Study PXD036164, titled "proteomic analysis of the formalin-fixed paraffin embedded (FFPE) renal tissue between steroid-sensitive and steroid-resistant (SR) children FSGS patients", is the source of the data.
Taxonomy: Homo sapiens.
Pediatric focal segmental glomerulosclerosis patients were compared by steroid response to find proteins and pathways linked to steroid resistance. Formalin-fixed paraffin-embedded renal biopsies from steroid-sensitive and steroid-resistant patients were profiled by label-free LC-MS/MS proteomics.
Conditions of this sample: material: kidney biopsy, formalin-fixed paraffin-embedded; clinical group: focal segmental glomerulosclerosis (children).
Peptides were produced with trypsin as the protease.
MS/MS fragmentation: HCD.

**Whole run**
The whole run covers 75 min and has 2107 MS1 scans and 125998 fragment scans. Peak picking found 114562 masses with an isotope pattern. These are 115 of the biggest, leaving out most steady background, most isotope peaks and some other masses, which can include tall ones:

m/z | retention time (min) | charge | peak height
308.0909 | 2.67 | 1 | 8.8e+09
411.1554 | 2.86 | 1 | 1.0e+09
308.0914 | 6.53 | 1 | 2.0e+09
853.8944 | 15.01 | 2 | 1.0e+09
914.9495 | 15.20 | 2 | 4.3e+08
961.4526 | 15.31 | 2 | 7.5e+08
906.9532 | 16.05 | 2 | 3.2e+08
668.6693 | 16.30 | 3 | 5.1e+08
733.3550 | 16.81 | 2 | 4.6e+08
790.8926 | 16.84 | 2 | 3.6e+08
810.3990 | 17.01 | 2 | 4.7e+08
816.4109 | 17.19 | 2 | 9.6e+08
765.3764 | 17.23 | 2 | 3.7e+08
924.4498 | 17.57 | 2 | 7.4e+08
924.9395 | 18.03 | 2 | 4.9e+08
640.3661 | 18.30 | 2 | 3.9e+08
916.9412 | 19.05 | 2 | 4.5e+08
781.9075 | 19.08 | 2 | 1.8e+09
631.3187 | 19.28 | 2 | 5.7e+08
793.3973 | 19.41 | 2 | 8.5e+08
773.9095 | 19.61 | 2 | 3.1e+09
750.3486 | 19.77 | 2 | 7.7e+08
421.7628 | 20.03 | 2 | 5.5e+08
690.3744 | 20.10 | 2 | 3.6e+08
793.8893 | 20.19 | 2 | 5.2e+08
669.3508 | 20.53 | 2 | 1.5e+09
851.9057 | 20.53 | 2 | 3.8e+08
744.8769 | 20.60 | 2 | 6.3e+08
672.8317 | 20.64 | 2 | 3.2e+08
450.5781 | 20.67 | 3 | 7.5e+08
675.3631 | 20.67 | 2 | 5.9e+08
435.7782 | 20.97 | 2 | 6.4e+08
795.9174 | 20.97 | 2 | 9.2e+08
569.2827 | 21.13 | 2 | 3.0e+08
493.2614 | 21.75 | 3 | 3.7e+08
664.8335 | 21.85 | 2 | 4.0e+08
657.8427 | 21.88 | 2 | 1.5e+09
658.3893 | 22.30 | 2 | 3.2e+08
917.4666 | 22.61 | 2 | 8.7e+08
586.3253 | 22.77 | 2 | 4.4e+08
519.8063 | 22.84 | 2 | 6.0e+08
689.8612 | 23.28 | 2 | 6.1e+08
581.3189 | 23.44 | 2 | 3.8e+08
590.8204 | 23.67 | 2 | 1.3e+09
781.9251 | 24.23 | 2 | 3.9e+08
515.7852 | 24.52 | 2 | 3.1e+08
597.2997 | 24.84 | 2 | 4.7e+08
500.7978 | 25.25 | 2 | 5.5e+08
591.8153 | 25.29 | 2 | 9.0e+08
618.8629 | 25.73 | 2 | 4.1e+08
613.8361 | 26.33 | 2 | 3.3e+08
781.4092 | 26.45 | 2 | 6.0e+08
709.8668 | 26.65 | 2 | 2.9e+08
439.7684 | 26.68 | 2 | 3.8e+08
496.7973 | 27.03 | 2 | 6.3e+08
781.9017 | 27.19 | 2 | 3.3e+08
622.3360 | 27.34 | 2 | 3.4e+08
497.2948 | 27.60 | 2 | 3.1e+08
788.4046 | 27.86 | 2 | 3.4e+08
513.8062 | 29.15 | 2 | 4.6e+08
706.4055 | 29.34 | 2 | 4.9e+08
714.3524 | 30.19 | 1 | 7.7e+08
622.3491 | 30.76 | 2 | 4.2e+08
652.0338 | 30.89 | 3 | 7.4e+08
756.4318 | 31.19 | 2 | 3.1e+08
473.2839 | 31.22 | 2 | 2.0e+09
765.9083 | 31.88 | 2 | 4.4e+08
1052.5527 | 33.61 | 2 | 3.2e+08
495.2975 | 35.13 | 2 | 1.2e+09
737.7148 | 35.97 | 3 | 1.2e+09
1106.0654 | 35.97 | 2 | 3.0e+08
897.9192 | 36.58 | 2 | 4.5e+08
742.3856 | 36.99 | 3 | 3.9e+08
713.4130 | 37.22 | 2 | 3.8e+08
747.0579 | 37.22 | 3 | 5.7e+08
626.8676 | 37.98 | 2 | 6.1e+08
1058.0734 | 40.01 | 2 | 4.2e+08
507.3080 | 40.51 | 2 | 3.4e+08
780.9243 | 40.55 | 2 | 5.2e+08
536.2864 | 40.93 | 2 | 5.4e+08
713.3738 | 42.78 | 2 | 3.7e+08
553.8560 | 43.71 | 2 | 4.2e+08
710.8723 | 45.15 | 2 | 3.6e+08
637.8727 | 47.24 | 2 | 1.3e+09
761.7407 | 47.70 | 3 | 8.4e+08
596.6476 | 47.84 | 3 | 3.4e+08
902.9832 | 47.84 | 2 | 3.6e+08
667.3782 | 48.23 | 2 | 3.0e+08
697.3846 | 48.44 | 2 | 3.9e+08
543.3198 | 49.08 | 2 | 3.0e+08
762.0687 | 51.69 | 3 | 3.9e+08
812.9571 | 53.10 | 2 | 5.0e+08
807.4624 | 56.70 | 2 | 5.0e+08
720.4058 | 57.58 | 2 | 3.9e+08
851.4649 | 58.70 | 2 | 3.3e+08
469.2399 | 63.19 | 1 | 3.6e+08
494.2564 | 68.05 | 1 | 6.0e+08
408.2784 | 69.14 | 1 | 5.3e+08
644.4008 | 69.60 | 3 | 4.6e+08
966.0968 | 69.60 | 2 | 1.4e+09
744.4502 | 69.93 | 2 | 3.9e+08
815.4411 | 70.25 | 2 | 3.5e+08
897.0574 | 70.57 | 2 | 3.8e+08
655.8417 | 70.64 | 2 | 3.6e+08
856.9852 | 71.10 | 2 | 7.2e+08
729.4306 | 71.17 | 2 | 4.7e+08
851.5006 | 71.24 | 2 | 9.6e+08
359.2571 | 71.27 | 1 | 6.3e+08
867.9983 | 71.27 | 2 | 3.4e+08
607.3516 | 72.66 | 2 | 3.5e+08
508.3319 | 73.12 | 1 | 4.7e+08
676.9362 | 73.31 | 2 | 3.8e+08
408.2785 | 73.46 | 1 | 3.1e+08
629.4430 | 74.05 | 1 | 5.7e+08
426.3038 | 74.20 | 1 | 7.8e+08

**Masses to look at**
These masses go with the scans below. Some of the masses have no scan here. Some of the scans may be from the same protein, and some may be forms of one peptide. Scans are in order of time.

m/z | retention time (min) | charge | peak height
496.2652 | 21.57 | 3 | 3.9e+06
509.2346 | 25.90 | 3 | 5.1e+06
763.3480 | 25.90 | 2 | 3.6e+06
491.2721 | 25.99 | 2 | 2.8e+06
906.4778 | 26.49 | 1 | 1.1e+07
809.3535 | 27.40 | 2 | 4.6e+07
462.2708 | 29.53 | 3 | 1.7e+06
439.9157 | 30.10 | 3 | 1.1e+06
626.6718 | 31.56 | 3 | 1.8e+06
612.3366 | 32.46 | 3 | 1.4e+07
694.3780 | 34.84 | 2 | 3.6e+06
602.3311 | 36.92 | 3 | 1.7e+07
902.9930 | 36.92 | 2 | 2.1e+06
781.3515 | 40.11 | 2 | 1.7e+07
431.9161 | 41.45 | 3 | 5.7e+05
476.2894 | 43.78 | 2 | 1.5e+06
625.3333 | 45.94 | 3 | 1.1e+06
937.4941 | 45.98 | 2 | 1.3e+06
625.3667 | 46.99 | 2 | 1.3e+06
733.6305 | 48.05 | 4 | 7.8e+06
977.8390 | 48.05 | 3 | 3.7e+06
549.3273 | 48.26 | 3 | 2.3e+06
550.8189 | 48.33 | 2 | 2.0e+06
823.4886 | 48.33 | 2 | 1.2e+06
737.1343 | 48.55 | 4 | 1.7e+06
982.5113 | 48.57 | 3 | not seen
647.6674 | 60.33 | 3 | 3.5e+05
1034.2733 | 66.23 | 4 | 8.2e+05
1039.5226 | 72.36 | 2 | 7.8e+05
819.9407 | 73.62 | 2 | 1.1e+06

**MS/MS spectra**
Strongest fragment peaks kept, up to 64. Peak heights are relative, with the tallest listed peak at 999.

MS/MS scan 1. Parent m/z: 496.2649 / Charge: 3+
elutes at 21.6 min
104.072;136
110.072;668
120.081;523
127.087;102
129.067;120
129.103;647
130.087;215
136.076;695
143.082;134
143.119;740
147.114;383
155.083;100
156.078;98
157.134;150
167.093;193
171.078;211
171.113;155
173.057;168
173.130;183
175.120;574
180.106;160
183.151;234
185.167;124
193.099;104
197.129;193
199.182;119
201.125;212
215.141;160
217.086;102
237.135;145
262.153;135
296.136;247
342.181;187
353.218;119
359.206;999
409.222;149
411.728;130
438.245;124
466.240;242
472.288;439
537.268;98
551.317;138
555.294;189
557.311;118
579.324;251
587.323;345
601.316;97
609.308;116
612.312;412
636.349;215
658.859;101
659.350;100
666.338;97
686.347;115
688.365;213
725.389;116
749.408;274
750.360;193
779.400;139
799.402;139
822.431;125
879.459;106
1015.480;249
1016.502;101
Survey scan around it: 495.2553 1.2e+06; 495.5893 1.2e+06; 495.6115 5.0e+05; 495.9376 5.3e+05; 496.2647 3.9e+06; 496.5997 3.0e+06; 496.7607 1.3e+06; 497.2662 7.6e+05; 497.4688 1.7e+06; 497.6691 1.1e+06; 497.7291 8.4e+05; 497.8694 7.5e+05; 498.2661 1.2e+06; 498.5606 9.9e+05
Peptide: GITH[Carbamidomethyl]IGYTDLPSR (60%); [Carbamidomethyl]-GITHIGYTDLPSR (10%)
From: NAD(P) transhydrogenase, mitochondrial (NNT, Q13423), if the peptide is right
Peak identities for the leading candidate: 110.07 [H immonium], 136.08 [Y immonium], 143.12 [a2], 171.11 [b2], 175.12 [y1], 180.11 [y3(2+)], 197.13 [int IT-18], 215.14 [int IT], 262.15 [y2], 296.14 [int TH[Carbamidomethyl]], 342.18 [y3-17], 359.21 [y3], 409.22 [int ITH[Carbamidomethyl]], 438.25 [a4], 466.24 [b4], 472.29 [y4], 579.32 [b5], 587.32 [y5], 636.35 [b6], 688.37 [y6], 799.40 [b7], 1015.48 [b9]

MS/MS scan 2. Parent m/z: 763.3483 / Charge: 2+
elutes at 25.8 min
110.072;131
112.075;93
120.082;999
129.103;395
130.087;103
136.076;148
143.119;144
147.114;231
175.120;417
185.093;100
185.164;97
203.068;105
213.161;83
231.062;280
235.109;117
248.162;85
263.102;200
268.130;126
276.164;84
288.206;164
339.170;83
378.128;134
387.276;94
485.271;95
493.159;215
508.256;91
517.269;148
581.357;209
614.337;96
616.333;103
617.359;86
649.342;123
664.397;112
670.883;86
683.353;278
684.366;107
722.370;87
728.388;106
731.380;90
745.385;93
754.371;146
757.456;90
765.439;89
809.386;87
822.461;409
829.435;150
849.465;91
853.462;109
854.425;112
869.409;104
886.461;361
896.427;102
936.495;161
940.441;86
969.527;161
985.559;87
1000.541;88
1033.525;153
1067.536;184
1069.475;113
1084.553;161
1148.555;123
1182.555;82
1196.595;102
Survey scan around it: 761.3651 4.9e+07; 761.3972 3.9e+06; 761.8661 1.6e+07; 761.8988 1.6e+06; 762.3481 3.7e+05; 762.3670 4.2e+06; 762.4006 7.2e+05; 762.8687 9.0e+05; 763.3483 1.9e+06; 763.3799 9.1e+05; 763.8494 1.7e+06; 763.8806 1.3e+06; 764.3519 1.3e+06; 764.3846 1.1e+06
Peptide: DDFDFGTM[Oxidation]GHVIR (99%)
From: NAD(P) transhydrogenase, mitochondrial (NNT, Q13423)
Peak identities: 110.07 [H immonium], 120.08 [F immonium], 175.12 [y1], 203.07 [a2], 231.06 [b2], 288.21 [y2], 378.13 [b3], 387.28 [y3], 485.27 [y9-64(2+)], 493.16 [b4], 508.26 [y9-18(2+)], 517.27 [y9(2+)], 581.36 [y5], 664.40 [y6-64], 728.39 [y6], 765.44 [y7-64], 822.46 [y8-64], 829.44 [y7], 886.46 [y8], 969.53 [y9-64], 1033.53 [y9], 1084.55 [y10-64], 1148.56 [y10]

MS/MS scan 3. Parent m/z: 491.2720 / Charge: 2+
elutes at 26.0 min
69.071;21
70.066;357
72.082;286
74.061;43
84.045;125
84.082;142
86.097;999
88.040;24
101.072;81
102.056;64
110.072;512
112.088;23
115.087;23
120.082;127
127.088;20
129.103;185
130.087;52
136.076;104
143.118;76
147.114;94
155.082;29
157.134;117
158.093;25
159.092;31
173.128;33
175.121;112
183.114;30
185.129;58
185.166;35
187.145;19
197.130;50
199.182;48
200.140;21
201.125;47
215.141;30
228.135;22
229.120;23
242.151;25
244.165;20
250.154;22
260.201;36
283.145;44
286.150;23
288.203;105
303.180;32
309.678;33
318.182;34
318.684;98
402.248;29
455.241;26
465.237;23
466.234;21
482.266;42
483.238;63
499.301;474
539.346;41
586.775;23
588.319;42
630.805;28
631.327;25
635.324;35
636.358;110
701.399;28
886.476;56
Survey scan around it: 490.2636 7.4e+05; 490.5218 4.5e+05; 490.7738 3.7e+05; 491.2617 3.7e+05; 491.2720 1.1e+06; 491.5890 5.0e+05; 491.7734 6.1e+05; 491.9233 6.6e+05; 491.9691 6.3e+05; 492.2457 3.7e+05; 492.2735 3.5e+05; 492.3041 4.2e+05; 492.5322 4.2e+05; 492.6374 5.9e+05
Peptide: [Formyl]-FGIHPVAGR (75%)
From: NAD(P) transhydrogenase, mitochondrial (NNT, Q13423), if the peptide is right
Peak identities: 70.07 [P immonium], 72.08 [V immonium], 86.10 [L/I immonium], 110.07 [H immonium], 112.09 [R-17 immonium], 120.08 [F immonium], 158.09 [y1-17], 175.12 [y1], 197.13 [int PV], 228.14 [int VAG], 250.15 [y5(2+)], 286.15 [y3-17], 303.18 [y3], 318.18 [a3], 318.68 [y6(2+)], 402.25 [y4], 455.24 [a4], 482.27 [parent-18(2+)], 483.24 [b4], 499.30 [y5], 636.36 [y6]

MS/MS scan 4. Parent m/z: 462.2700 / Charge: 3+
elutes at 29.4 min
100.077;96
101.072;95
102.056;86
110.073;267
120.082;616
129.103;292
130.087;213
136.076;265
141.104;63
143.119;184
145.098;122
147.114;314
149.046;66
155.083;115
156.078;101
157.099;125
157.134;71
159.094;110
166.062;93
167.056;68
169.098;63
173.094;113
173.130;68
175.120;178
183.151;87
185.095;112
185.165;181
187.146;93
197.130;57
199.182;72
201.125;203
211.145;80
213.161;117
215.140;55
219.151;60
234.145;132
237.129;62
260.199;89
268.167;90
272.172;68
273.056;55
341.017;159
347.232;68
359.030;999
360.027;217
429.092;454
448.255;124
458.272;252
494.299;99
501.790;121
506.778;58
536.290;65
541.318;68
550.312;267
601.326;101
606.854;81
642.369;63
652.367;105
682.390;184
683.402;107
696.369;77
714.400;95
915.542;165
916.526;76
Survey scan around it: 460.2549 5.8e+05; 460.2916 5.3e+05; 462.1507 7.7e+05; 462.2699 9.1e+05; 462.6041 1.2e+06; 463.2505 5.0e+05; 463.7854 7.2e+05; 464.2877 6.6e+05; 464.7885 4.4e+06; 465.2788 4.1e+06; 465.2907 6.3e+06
Peptide: ATLPSPDK[Methyl]LPGFK (65%); ATLPSPD[Methyl]KLPGFK (20%)
From: Ubiquitin-like modifier-activating enzyme 1 (UBA1, P22314)
Peak identities for the leading candidate: 120.08 [F immonium], 129.10 [y1-18], 130.09 [y1-17], 145.10 [a2], 147.11 [y1], 155.08 [b2-18], 173.09 [b2], 268.17 [b3-18], 448.26 [y4], 458.27 [y8(2+)], 501.79 [y9(2+)], 541.32 [y10-18(2+)], 550.31 [y10(2+)], 606.85 [y11(2+)], 652.37 [int PSPDK[Methyl]L], 915.54 [y8]

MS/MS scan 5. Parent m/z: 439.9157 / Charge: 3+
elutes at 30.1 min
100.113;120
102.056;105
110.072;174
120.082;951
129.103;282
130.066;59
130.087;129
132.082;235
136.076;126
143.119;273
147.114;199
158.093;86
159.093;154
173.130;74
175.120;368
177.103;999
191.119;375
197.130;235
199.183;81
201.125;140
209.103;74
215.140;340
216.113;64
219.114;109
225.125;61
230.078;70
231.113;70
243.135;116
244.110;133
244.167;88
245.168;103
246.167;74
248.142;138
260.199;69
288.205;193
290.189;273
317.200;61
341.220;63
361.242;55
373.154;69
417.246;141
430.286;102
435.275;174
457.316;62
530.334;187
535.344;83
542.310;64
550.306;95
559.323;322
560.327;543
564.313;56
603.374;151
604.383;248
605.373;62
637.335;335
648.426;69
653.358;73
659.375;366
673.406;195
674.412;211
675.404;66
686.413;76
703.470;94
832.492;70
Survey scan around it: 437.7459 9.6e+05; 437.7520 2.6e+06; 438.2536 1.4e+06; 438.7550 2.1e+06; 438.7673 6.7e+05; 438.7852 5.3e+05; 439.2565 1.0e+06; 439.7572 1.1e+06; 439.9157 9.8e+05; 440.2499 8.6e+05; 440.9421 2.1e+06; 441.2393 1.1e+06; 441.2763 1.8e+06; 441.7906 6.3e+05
Peptide: LEGWEVFAK[Methyl]PK (75%)
From: NADH dehydrogenase [ubiquinone] 1 alpha subcomplex subunit 11 (NDUFA11, Q86Y39), if the peptide is right
Peak identities: 102.06 [E immonium], 120.08 [F immonium], 129.10 [y1-18], 130.09 [y1-17], 147.11 [y1], 159.09 [W immonium], 215.14 [a2], 225.13 [b2-18], 243.14 [b2], 244.17 [y2], 373.15 [int EGW], 457.32 [y4], 604.38 [y5], 832.49 [y7]

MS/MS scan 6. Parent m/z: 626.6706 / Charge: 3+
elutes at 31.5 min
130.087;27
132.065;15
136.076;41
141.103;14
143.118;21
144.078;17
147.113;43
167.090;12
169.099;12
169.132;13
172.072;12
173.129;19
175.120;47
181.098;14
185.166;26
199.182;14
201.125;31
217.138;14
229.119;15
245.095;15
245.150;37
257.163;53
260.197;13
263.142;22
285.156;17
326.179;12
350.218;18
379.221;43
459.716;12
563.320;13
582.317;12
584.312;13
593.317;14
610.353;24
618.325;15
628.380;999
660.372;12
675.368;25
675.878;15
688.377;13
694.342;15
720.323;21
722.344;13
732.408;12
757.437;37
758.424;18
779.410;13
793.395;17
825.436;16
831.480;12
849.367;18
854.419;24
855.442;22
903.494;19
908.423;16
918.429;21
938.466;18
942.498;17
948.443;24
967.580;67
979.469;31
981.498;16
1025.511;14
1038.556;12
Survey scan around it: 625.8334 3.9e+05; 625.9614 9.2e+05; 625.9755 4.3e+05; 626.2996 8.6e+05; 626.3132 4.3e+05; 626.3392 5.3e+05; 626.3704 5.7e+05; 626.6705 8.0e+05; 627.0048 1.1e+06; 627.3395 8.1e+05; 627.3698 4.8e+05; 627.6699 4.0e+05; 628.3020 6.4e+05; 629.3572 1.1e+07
Peptide: APM[Oxidation]VNPTLGVH[Carbamidomethyl]EADLLK (30%)
From: NAD(P) transhydrogenase, mitochondrial (NNT, Q13423), if the peptide is right
Peak identities: 130.09 [y1-17], 141.10 [a2], 147.11 [y1], 169.10 [b2], 260.20 [y2], 618.33 [y11-17(2+)], 675.37 [y12(2+)], 688.38 [y6], 732.41 [y13(2+)], 855.44 [y15(2+)], 1038.56 [y9]

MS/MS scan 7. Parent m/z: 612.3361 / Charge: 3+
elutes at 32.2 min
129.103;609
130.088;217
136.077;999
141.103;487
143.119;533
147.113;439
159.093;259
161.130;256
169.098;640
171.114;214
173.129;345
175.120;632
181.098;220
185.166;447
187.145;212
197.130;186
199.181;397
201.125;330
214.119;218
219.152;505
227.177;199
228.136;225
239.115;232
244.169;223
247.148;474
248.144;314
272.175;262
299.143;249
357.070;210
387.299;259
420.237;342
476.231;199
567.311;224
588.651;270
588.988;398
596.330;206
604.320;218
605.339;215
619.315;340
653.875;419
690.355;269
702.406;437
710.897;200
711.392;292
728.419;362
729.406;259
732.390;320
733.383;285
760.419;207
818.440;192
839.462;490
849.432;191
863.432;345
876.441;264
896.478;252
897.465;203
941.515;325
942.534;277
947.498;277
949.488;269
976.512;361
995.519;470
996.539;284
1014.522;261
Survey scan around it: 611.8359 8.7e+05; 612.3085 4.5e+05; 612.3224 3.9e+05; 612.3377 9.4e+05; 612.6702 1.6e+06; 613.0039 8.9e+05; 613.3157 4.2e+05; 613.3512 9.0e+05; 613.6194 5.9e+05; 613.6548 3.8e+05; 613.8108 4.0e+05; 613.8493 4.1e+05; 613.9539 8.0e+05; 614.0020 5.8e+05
Peptide: unassigned

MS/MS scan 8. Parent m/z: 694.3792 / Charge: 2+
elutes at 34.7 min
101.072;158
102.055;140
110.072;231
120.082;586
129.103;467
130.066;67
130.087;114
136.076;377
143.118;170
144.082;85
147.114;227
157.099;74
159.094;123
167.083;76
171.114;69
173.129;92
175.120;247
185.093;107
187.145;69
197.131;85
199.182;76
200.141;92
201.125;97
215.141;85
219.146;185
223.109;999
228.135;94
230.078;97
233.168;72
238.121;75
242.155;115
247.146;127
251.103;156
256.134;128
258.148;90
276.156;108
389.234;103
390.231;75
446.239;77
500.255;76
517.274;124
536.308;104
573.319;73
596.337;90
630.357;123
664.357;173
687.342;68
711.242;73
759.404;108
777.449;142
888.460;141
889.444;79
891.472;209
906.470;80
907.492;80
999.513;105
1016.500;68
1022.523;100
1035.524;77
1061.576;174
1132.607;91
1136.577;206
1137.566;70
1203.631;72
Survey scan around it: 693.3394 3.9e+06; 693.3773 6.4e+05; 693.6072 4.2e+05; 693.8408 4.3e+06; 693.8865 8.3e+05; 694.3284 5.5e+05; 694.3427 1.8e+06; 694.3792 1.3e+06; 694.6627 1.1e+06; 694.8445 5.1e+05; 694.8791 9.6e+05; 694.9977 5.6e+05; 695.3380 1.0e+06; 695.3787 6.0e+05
Peptide: PSAAGINLMIGSTR (80%)
From: ATP-dependent RNA helicase A (DHX9, Q08211), if the peptide is right
Peak identities: 157.10 [a2], 167.08 [b2-18], 175.12 [y1], 185.09 [b2], 228.14 [a3], 238.12 [b3-18], 446.24 [y8(2+)], 664.36 [y6], 759.40 [y7-18], 891.47 [y8], 1061.58 [y10], 1132.61 [y11], 1203.63 [y12]

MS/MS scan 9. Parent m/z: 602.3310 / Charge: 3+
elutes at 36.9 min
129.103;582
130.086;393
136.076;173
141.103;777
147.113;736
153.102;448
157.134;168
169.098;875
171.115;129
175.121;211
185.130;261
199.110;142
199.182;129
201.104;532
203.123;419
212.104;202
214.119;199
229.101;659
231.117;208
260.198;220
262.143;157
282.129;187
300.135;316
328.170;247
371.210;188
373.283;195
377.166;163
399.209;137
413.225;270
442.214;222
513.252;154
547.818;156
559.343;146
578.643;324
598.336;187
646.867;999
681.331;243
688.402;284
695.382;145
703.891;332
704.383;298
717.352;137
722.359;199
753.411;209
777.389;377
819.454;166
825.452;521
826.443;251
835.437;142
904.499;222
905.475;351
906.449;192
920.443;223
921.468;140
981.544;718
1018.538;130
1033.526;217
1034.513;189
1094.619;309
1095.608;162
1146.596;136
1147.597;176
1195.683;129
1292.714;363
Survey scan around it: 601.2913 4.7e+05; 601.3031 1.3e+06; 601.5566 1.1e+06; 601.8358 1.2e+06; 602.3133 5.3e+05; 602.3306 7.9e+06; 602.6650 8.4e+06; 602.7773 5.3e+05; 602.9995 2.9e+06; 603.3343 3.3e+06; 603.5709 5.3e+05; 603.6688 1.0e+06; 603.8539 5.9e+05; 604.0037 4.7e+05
Peptide: APMVNPTLGVHEADLLK (99%)
From: NAD(P) transhydrogenase, mitochondrial (NNT, Q13423)
Peak identities: 129.10 [y1-18], 130.09 [y1-17], 141.10 [a2], 147.11 [y1], 169.10 [b2], 171.12 [int LG], 199.11 [int PT], 203.12 [int MV-28], 212.10 [int NP], 214.12 [int VN], 229.10 [int PM], 231.12 [int MV], 260.20 [y2], 282.13 [b3-18], 300.14 [b3], 328.17 [int PMV], 371.21 [a4], 373.28 [y3], 399.21 [b4], 413.23 [y7(2+)], 442.21 [int PMVN], 513.25 [b5], 547.82 [y10(2+)], 559.34 [y5], 598.34 [y11(2+)], 646.87 [y12(2+)], 695.38 [y13-17(2+)], 703.89 [y13(2+)], 753.41 [y14(2+)], 825.45 [y7], 981.54 [y9], 1094.62 [y10], 1195.68 [y11], 1292.71 [y12]

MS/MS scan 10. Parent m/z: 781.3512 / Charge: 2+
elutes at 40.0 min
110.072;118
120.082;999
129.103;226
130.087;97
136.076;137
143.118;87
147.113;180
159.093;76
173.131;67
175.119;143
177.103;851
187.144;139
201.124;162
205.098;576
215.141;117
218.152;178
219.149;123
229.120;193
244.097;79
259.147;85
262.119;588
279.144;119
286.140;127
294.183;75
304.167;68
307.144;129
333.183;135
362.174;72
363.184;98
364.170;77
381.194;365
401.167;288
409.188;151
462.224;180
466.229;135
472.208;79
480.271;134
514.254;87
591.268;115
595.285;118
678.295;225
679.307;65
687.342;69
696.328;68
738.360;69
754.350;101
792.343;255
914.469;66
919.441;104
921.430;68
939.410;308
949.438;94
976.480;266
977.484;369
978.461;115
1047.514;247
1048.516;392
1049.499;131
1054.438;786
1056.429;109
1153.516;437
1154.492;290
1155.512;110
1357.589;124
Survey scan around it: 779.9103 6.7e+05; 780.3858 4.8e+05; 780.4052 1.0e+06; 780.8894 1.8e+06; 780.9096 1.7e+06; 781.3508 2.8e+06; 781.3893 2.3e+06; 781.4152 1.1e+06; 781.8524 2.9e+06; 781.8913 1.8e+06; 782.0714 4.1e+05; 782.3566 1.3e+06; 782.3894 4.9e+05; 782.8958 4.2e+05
Peptide: GFGFVDFNSEEDAK (99%)
From: Nucleolin (NCL, P19338)
Peak identities: 120.08 [F immonium], 129.10 [y1-18], 130.09 [y1-17], 147.11 [y1], 177.10 [a2], 201.12 [y2-17], 205.10 [b2], 218.15 [y2], 262.12 [b3], 304.17 [int GFV], 333.18 [y3], 362.17 [int FVD], 381.19 [a4], 409.19 [b4], 462.22 [y4], 591.27 [y5], 678.30 [y6], 679.31 [y12(2+)], 792.34 [y7], 939.41 [y8], 1054.44 [y9], 1153.52 [y10], 1357.59 [y12]

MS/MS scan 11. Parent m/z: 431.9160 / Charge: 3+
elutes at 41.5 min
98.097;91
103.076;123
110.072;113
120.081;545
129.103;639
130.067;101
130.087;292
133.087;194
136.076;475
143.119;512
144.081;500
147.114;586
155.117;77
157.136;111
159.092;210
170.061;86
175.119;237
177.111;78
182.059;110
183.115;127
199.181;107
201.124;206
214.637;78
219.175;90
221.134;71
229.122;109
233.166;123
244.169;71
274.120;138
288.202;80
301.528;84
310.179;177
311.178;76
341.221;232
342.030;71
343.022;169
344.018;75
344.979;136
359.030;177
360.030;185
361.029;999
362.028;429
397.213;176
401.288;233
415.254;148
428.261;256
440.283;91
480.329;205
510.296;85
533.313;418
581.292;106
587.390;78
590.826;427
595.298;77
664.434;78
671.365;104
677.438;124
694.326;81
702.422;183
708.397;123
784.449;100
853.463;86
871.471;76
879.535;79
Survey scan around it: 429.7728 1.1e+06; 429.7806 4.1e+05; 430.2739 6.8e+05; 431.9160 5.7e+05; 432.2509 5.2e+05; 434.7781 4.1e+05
Peptide: IDWNK[Methyl]ILSYK (85%)
From: F-actin-capping protein subunit alpha-2 (CAPZA2, P47755) (or a close relative)
Peak identities: 129.10 [y1-18], 130.09 [y1-17], 136.08 [Y immonium], 147.11 [y1], 159.09 [W immonium], 201.12 [a2], 229.12 [b2], 310.18 [y2], 397.21 [y3], 510.30 [y4], 533.31 [y8(2+)], 590.83 [y9(2+)], 671.37 [b5], 784.45 [b6], 879.54 [y7]

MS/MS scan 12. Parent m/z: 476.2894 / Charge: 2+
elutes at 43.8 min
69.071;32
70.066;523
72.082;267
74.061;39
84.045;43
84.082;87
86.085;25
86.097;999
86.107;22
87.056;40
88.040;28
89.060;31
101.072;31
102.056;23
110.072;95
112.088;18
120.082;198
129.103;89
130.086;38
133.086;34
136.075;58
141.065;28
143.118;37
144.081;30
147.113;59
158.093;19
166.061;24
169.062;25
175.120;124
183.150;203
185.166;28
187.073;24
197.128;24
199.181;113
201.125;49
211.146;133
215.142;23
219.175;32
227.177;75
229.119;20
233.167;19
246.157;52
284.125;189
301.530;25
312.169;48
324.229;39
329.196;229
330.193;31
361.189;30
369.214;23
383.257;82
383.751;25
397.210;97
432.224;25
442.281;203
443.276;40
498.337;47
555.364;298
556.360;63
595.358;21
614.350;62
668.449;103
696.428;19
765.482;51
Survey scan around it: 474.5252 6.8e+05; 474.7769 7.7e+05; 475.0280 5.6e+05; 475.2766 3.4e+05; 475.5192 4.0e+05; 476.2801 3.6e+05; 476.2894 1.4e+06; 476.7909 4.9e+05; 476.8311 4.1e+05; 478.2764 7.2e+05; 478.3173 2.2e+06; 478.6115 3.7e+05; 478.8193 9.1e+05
Peptide: [Formyl]-SAPLLLPGR (85%)
From: NAD(P) transhydrogenase, mitochondrial (NNT, Q13423)
Peak identities: 70.07 [P immonium], 86.10 [L/I immonium], 88.04 [a1], 112.09 [R-17 immonium], 158.09 [y1-17], 169.06 [b2-18], 175.12 [y1], 183.15 [int PL-28], 187.07 [b2], 199.18 [int LL-28], 211.15 [int PL], 227.18 [int LL], 284.13 [b3], 312.17 [y3-17], 324.23 [int PLL], 329.20 [y3], 369.21 [a4], 383.26 [y7(2+)], 397.21 [b4], 442.28 [y4], 555.36 [y5], 668.45 [y6]

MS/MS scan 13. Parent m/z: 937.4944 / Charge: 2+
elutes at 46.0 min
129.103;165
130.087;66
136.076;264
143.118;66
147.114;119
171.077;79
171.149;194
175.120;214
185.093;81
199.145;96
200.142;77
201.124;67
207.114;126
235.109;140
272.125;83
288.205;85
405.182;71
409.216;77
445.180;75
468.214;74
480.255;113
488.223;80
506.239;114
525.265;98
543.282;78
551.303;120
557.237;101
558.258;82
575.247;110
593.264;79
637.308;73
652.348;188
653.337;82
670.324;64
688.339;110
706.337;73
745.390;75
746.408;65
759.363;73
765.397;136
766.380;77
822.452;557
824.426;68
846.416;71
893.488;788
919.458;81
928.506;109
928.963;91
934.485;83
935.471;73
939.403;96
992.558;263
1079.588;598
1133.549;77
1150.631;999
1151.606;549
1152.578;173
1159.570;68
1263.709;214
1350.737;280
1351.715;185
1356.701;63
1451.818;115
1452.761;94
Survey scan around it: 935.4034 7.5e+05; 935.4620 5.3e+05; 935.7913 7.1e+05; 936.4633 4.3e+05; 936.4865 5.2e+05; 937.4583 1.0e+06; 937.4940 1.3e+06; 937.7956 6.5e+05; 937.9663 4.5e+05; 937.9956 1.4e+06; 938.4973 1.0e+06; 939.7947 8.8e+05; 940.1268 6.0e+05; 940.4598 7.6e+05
Peptide: AYSTTSIASVAGLTAAAYR (99%)
From: NADH dehydrogenase [ubiquinone] 1 alpha subcomplex subunit 11 (NDUFA11, Q86Y39)
Peak identities: 136.08 [Y immonium], 175.12 [y1], 201.12 [int SI], 207.11 [a2], 235.11 [b2], 405.18 [b4-18], 409.22 [y3], 480.26 [y4], 551.30 [y5], 593.26 [b6-18], 652.35 [y6], 706.34 [b7-18], 822.45 [y8], 893.49 [y9], 992.56 [y10], 1079.59 [y11], 1150.63 [y12], 1263.71 [y13], 1350.74 [y14]

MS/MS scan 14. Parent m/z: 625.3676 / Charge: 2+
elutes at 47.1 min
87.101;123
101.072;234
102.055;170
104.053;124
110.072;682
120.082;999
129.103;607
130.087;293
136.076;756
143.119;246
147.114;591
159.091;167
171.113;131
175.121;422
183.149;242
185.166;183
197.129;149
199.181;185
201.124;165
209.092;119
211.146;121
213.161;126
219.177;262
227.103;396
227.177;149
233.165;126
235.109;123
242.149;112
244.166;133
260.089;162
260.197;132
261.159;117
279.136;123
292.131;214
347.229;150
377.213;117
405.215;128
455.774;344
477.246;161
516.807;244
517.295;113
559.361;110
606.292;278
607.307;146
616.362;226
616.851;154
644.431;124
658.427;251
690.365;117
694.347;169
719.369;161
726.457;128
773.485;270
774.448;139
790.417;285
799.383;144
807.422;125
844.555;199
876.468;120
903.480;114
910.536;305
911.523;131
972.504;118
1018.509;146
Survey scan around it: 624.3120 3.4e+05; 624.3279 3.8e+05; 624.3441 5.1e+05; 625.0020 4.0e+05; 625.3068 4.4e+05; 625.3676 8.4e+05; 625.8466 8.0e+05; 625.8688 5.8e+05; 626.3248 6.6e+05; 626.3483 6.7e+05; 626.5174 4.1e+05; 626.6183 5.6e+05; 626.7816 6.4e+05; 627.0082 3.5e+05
Peptide: [Formyl]-TPLHEIALSIK (85%)
From: ATP-dependent RNA helicase A (DHX9, Q08211)
Peak identities: 102.06 [a1], 110.07 [H immonium], 129.10 [y1-18], 130.09 [y1-17], 147.11 [y1], 209.09 [b2-18], 227.10 [b2], 260.20 [y2], 347.23 [y3], 455.77 [y8(2+)], 477.25 [b4], 606.29 [b5], 616.36 [parent-18(2+)], 616.85 [parent-17(2+)], 644.43 [y6], 719.37 [b6], 773.49 [y7], 790.42 [b7], 903.48 [b8], 910.54 [y8], 972.50 [b9-18]

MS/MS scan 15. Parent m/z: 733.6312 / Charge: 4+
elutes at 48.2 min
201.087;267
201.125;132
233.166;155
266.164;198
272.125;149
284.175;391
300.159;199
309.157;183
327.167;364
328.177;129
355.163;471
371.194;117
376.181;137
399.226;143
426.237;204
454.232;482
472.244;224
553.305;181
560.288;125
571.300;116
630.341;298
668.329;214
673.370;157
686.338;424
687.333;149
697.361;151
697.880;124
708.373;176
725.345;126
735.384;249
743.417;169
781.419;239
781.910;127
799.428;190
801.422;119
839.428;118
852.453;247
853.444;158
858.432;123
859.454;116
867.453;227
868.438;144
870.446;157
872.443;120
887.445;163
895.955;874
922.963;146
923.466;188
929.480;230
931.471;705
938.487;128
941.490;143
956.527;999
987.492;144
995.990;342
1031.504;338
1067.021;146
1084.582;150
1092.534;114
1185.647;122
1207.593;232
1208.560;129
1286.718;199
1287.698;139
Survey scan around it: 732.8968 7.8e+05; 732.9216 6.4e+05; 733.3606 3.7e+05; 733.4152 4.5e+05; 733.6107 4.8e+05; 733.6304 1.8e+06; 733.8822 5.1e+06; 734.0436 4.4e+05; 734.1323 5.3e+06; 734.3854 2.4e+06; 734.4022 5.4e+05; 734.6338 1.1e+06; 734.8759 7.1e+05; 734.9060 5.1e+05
Peptide: EGSVVVDLAAEAGGNFETTKPGELYIHK (99%)
From: NAD(P) transhydrogenase, mitochondrial (NNT, Q13423)
Peak identities: 201.09 [int AE], 272.13 [int AAE], 284.18 [y2], 355.16 [b4-18], 371.19 [int DLAA], 454.23 [b5-18], 472.24 [b5], 553.31 [b6-18], 571.30 [b6], 668.33 [b7-18], 686.34 [b7], 708.37 [y12(2+)], 781.42 [b8-18], 781.91 [y13(2+)], 799.43 [b8], 852.45 [b9-18], 858.43 [y15-18(2+)], 859.45 [y7], 867.45 [y15(2+)], 870.45 [b9], 887.45 [y16-17(2+)], 895.96 [y16(2+)], 922.96 [y17-17(2+)], 923.47 [b10-18], 931.47 [y17(2+)], 941.49 [b10], 956.53 [y8], 987.49 [y18-17(2+)], 995.99 [y18(2+)], 1031.50 [y19(2+)], 1067.02 [y20(2+)], 1185.65 [y10], 1286.72 [y11]

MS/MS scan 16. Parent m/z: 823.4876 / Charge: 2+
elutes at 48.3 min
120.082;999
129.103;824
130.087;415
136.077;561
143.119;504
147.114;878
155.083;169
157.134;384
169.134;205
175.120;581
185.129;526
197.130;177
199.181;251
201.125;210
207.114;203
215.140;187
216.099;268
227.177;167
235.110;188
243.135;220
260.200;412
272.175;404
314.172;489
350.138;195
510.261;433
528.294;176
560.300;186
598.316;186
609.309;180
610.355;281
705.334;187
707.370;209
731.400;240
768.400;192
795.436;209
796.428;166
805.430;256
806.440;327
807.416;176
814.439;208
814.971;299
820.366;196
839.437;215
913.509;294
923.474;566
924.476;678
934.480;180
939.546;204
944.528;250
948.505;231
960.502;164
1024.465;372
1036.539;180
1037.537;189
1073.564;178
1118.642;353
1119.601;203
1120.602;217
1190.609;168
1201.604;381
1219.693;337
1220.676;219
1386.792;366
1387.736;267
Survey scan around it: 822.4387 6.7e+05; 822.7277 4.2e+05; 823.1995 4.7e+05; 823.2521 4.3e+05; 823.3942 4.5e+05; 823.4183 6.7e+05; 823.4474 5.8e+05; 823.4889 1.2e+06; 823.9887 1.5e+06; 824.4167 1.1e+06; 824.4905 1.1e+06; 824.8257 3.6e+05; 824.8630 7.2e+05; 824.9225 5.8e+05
Peptide: ALELTGLK[Methyl]VFGNEIK (85%)
From: Nucleolin (NCL, P19338)
Peak identities: 120.08 [F immonium], 129.10 [y1-18], 130.09 [y1-17], 147.11 [y1], 157.13 [a2], 185.13 [b2], 260.20 [y2], 314.17 [b3], 528.29 [b5], 560.30 [y5], 610.36 [y11(2+)], 707.37 [y6], 806.44 [y7], 814.97 [parent-17(2+)], 1118.64 [y10], 1219.69 [y11]

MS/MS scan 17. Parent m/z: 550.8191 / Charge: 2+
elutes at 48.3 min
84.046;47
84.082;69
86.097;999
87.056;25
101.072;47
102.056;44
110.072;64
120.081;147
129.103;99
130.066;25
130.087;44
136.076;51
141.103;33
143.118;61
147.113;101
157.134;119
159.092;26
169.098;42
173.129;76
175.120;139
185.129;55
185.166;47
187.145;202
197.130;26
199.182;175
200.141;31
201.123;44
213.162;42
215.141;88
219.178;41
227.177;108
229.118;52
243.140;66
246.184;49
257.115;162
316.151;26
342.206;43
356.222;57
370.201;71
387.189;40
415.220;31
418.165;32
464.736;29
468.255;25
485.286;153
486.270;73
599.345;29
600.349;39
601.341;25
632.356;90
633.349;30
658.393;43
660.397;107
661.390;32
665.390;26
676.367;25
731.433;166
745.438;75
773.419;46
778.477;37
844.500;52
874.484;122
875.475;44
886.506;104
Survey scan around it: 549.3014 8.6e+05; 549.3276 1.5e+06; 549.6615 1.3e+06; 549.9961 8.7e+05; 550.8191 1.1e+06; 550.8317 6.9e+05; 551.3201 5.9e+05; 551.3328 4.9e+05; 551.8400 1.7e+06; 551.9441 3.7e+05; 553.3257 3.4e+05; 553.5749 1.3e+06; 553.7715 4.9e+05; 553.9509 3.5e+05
Peptide: [Formyl]-EVLASDLVVK (90%)
From: NAD(P) transhydrogenase, mitochondrial (NNT, Q13423)
Peak identities: 84.05 [E-18 immonium], 84.08 [K-17 immonium], 86.10 [L/I immonium], 102.06 [E immonium], 129.10 [y1-18], 130.09 [y1-17], 147.11 [y1], 229.12 [a2], 246.18 [y2], 257.12 [b2], 316.15 [int SDL], 342.21 [a3], 370.20 [b3], 387.19 [int LASD], 415.22 [int SDLV], 660.40 [y6], 731.43 [y7]

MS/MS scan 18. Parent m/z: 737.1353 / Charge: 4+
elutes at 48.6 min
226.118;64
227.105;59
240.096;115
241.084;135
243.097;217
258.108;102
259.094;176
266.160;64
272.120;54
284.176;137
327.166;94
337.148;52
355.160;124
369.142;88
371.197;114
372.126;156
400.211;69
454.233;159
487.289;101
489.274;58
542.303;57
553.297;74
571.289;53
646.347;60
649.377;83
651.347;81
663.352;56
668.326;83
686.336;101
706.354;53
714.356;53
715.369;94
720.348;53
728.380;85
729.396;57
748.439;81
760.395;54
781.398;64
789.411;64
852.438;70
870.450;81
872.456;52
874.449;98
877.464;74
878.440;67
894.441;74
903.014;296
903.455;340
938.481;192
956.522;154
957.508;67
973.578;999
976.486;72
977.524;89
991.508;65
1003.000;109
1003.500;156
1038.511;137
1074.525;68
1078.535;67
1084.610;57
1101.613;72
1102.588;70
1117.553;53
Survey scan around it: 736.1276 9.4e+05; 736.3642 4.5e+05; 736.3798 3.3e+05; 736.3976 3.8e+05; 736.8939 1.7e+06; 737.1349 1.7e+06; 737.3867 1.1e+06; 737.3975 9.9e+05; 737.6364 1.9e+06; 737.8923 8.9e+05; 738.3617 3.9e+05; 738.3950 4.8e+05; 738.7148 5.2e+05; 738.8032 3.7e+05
Peptide: EGSVVVDLAAEAGGNFE[Methyl]TTKPGELYIHK (30%); EGSVVVDLAAEAGGNFETTK[Methyl]PGELYIHK (5%)
From: NAD(P) transhydrogenase, mitochondrial (NNT, Q13423), if the peptide is right
Peak identities for the leading candidate: 240.10 [int EAG-18], 258.11 [int EAG], 266.16 [y2-18], 284.18 [y2], 355.16 [b4-18], 454.23 [b5-18], 542.30 [y4-18], 553.30 [b6-18], 668.33 [b7-18], 686.34 [b7], 781.40 [b8-18], 852.44 [b9-18], 870.45 [b9], 874.45 [y15(2+)], 894.44 [y16-17(2+)], 938.48 [y17(2+)], 956.52 [y8], 1003.00 [y18(2+)], 1003.50 [y18(2+) isotope], 1038.51 [y19(2+)], 1084.61 [y9]

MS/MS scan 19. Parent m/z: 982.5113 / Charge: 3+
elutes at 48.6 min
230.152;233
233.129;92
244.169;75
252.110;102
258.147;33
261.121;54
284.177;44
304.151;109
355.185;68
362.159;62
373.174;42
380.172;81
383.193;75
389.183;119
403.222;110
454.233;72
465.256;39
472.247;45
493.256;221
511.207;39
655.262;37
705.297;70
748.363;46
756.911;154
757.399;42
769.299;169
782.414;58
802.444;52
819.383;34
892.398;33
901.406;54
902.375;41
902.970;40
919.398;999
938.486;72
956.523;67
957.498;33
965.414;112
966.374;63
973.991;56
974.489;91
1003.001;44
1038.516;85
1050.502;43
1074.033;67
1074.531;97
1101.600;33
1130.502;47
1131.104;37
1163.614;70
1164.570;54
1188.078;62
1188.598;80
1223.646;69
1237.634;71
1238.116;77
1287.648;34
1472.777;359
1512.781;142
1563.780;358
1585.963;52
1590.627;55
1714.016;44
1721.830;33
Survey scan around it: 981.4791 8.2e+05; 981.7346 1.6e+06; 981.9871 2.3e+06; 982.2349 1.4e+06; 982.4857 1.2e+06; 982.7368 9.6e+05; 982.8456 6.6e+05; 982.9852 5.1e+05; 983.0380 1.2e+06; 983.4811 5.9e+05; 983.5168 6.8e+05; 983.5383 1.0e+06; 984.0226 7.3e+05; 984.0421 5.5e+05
Peptide: EGSVVVDLAAEAGGNFETTK[Methyl]PGELYIHK (30%); EGSVVVDLAAEAGGNFE[Methyl]TTKPGELYIHK (10%)
From: NAD(P) transhydrogenase, mitochondrial (NNT, Q13423), if the peptide is right
Peak identities for the leading candidate: 284.18 [y2], 373.17 [b4], 454.23 [b5-18], 472.25 [b5], 802.44 [y6], 902.97 [y16(2+)], 938.49 [y17(2+)], 956.52 [y8], 1003.00 [y18(2+)], 1038.52 [y19(2+)], 1074.03 [y20(2+)], 1074.53 [y20(2+) isotope], 1188.08 [y22(2+)], 1237.63 [y23(2+)]

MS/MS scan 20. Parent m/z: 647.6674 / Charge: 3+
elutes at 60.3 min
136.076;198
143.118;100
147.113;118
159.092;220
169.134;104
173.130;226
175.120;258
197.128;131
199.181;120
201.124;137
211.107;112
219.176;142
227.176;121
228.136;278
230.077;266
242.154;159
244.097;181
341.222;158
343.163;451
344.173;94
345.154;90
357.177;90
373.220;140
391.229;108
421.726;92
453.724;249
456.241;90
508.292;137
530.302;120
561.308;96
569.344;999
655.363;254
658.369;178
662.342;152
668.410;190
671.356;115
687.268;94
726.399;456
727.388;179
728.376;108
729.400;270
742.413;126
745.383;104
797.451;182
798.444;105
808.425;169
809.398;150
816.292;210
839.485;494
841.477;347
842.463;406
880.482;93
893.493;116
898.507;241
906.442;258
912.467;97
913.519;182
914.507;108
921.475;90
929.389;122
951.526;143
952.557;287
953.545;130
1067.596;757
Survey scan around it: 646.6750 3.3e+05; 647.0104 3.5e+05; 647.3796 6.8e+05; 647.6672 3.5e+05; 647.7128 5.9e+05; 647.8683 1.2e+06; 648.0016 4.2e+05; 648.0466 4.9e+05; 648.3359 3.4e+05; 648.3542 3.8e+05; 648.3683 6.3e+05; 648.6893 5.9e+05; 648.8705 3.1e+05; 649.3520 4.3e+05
Peptide: NEE[Carbamidomethyl]DAAELVALAQAVNAR (15%); [Carbamidomethyl]-NEEDAAELVALAQAVNAR (10%); NEED[Carbamidomethyl]AAELVALAQAVNAR (10%)
From: Ubiquitin-like modifier-activating enzyme 1 (UBA1, P22314), if the peptide is right
Peak identities for the leading candidate: 175.12 [y1], 244.10 [b2], 530.30 [y5], 658.37 [y6], 687.27 [b6], 729.40 [y7], 816.29 [b7], 913.52 [y9], 929.39 [b8]

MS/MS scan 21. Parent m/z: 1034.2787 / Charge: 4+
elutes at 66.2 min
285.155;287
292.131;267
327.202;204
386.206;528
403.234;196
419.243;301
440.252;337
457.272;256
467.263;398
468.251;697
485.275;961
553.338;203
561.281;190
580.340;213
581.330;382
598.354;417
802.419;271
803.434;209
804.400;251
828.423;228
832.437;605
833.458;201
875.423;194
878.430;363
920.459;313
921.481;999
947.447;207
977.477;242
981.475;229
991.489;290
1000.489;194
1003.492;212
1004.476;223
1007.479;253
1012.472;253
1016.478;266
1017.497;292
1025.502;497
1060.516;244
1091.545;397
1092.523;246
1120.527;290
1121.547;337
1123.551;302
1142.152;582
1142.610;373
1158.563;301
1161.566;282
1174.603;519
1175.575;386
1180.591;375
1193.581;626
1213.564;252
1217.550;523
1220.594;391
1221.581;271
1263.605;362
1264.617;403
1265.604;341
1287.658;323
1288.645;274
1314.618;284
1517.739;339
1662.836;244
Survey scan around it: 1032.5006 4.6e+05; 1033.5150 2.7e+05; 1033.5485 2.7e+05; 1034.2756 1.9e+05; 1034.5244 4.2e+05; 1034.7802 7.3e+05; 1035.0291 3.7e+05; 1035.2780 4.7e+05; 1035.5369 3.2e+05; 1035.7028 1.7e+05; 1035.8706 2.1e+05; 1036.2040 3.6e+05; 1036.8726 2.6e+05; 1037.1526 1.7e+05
Peptide: SLANVILGGYGTTSTAGGKPM[Oxidation]EISGTHTEINLDNAIDMIR (90%)
From: NAD(P) transhydrogenase, mitochondrial (NNT, Q13423)
Peak identities: 285.16 [int ANV], 327.20 [int NVI], 386.21 [b4], 419.24 [y3], 457.27 [a5], 467.26 [b5-18], 468.25 [b5-17], 485.28 [b5], 580.34 [b6-18], 581.33 [b6-17], 598.35 [b6], 832.44 [y7], 878.43 [y15(2+)], 947.45 [y8], 1025.50 [b31(3+)], 1161.57 [b24(2+)], 1174.60 [y10], 1193.58 [y21(2+)], 1287.66 [y11], 1314.62 [y24(2+)], 1517.74 [y13]

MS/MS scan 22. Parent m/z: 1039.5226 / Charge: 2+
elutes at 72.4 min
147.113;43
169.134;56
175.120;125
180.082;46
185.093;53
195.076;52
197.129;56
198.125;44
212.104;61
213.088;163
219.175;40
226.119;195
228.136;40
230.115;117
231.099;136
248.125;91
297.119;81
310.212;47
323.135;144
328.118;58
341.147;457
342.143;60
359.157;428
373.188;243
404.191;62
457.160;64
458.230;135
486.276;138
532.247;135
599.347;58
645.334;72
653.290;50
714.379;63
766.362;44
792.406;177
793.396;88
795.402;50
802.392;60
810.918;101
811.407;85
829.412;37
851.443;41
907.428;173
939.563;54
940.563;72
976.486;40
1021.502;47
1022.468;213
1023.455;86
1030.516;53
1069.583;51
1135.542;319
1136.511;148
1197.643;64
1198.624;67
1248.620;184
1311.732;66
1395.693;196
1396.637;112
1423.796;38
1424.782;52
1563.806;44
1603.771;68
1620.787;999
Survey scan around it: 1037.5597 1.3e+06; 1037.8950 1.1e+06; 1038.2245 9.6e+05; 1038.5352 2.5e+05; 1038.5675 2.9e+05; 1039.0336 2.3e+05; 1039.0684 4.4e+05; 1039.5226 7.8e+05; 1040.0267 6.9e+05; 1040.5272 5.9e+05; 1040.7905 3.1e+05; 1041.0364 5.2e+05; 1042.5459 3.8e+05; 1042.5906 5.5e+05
Peptide: [Formyl]-TTQVPQFILDDFIQNDR (90%)
From: ATP-dependent RNA helicase A (DHX9, Q08211)
Peak identities: 169.13 [int VP-28], 175.12 [y1], 197.13 [int VP], 198.13 [int PQ-28], 212.10 [int TQ-18], 213.09 [b2-18], 226.12 [int PQ], 228.14 [int QV], 230.12 [int TQ], 231.10 [b2], 341.15 [b3-18], 359.16 [b3], 373.19 [int PQF], 404.19 [y3], 458.23 [b4], 486.28 [int PQFI], 532.25 [y4], 645.33 [y5], 792.41 [y6], 802.39 [y13-17(2+)], 810.92 [y13(2+)], 851.44 [y14-18(2+)], 907.43 [y7], 1022.47 [y8], 1030.52 [parent-18(2+)], 1135.54 [y9], 1248.62 [y10], 1395.69 [y11], 1603.77 [y13-17], 1620.79 [y13]

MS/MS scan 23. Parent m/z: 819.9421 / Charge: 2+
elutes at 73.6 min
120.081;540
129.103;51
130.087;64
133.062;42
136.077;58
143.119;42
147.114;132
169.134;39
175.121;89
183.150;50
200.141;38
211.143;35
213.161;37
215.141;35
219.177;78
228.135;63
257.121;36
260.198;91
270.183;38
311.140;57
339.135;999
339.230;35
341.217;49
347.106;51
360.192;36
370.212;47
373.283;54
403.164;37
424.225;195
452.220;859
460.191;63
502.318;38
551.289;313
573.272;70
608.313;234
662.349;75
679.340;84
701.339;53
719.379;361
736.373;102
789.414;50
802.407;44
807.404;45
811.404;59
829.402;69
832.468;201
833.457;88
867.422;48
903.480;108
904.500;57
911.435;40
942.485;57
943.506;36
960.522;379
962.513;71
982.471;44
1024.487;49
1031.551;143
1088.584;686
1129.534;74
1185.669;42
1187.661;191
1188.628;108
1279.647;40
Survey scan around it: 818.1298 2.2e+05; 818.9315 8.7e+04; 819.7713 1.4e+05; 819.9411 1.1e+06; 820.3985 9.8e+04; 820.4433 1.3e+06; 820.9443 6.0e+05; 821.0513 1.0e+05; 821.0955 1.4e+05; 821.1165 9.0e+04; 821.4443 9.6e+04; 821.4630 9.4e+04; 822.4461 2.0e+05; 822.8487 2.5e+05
Peptide: [Formyl]-YFLVGAGAIGC[Carbamidomethyl]ELLK (90%)
From: Ubiquitin-like modifier-activating enzyme 1 (UBA1, P22314)
Peak identities: 120.08 [F immonium], 129.10 [y1-18], 130.09 [y1-17], 136.08 [Y immonium], 147.11 [y1], 213.16 [int LV], 228.14 [int VGA], 260.20 [y2], 270.18 [int LVG], 311.14 [a2], 339.14 [b2], 347.11 [int GC[Carbamidomethyl]E], 373.28 [y3], 403.16 [int C[Carbamidomethyl]EL], 424.23 [a3], 452.22 [b3], 460.19 [int IGC[Carbamidomethyl]E], 502.32 [y4], 551.29 [b4], 608.31 [b5], 662.35 [y5], 679.34 [b6], 719.38 [y6], 736.37 [b7], 807.40 [b8], 832.47 [y7], 943.51 [y9-17], 960.52 [y9], 1031.55 [y10], 1088.58 [y11], 1187.66 [y12]

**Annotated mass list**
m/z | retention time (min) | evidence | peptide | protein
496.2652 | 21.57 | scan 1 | GITH[Carbamidomethyl]IGYTDLPSR (uncertain) | NNT, if the peptide is right
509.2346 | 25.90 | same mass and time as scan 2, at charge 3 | DDFDFGTM[Oxidation]GHVIR | NNT
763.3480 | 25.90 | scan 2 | DDFDFGTM[Oxidation]GHVIR | NNT
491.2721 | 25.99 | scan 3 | [Formyl]-FGIHPVAGR (uncertain) | NNT, if the peptide is right
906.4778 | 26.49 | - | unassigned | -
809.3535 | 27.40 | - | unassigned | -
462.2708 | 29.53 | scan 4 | ATLPSPDK[Methyl]LPGFK (site uncertain) | UBA1
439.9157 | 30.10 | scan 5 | LEGWEVFAK[Methyl]PK (uncertain) | NDUFA11, if the peptide is right
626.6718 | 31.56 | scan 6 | APM[Oxidation]VNPTLGVH[Carbamidomethyl]EADLLK (only a guess) | NNT, if the peptide is right
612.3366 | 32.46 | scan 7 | unassigned | -
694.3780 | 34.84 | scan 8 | PSAAGINLMIGSTR (uncertain) | DHX9, if the peptide is right
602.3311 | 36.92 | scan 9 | APMVNPTLGVHEADLLK | NNT
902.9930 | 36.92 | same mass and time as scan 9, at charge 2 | APMVNPTLGVHEADLLK | NNT
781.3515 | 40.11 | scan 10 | GFGFVDFNSEEDAK | NCL
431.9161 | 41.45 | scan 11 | IDWNK[Methyl]ILSYK | CAPZA2 (or a close relative)
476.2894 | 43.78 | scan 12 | [Formyl]-SAPLLLPGR | NNT
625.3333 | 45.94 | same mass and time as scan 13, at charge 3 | AYSTTSIASVAGLTAAAYR | NDUFA11
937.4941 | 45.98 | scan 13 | AYSTTSIASVAGLTAAAYR | NDUFA11
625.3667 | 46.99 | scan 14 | [Formyl]-TPLHEIALSIK | DHX9
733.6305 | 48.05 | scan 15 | EGSVVVDLAAEAGGNFETTKPGELYIHK | NNT
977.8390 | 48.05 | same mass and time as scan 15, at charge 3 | EGSVVVDLAAEAGGNFETTKPGELYIHK | NNT
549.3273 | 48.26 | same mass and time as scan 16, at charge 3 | ALELTGLK[Methyl]VFGNEIK | NCL
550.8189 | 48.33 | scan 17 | [Formyl]-EVLASDLVVK | NNT
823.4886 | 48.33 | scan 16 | ALELTGLK[Methyl]VFGNEIK | NCL
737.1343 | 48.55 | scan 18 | EGSVVVDLAAEAGGNFE[Methyl]TTKPGELYIHK (only a guess) | NNT, if the peptide is right
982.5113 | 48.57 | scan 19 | EGSVVVDLAAEAGGNFETTK[Methyl]PGELYIHK (only a guess) | NNT, if the peptide is right
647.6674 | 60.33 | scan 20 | NEE[Carbamidomethyl]DAAELVALAQAVNAR (only a guess) | UBA1, if the peptide is right
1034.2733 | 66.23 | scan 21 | SLANVILGGYGTTSTAGGKPM[Oxidation]EISGTHTEINLDNAIDMIR | NNT
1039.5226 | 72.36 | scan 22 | [Formyl]-TTQVPQFILDDFIQNDR | DHX9
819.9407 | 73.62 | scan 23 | [Formyl]-YFLVGAGAIGC[Carbamidomethyl]ELLK | UBA1

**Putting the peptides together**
- Scans 2, 9, 12, 15, 17 and 21: 6 peptides of NAD(P) transhydrogenase, mitochondrial (NNT, Q13423). These scans cover residues 118-127, 130-146, 339-366, 412-424, 769-777 and 883-922 of its 1086 residues. Scans 1, 3, 6, 18 and 19 may belong here too.
- Scans 4 and 23: 2 peptides of Ubiquitin-like modifier-activating enzyme 1 (UBA1, P22314). These scans cover residues 471-485 and 831-843 of its 1058 residues. Scan 20 may belong here too.
- Scans 10 and 16: 2 peptides of Nucleolin (NCL, P19338). These scans cover residues 363-377 and 611-624 of its 710 residues.
- Scans 14 and 22: 2 peptides of ATP-dependent RNA helicase A (DHX9, Q08211). These scans cover residues 418-434 and 796-806 of its 1270 residues. Scan 8 may belong here too.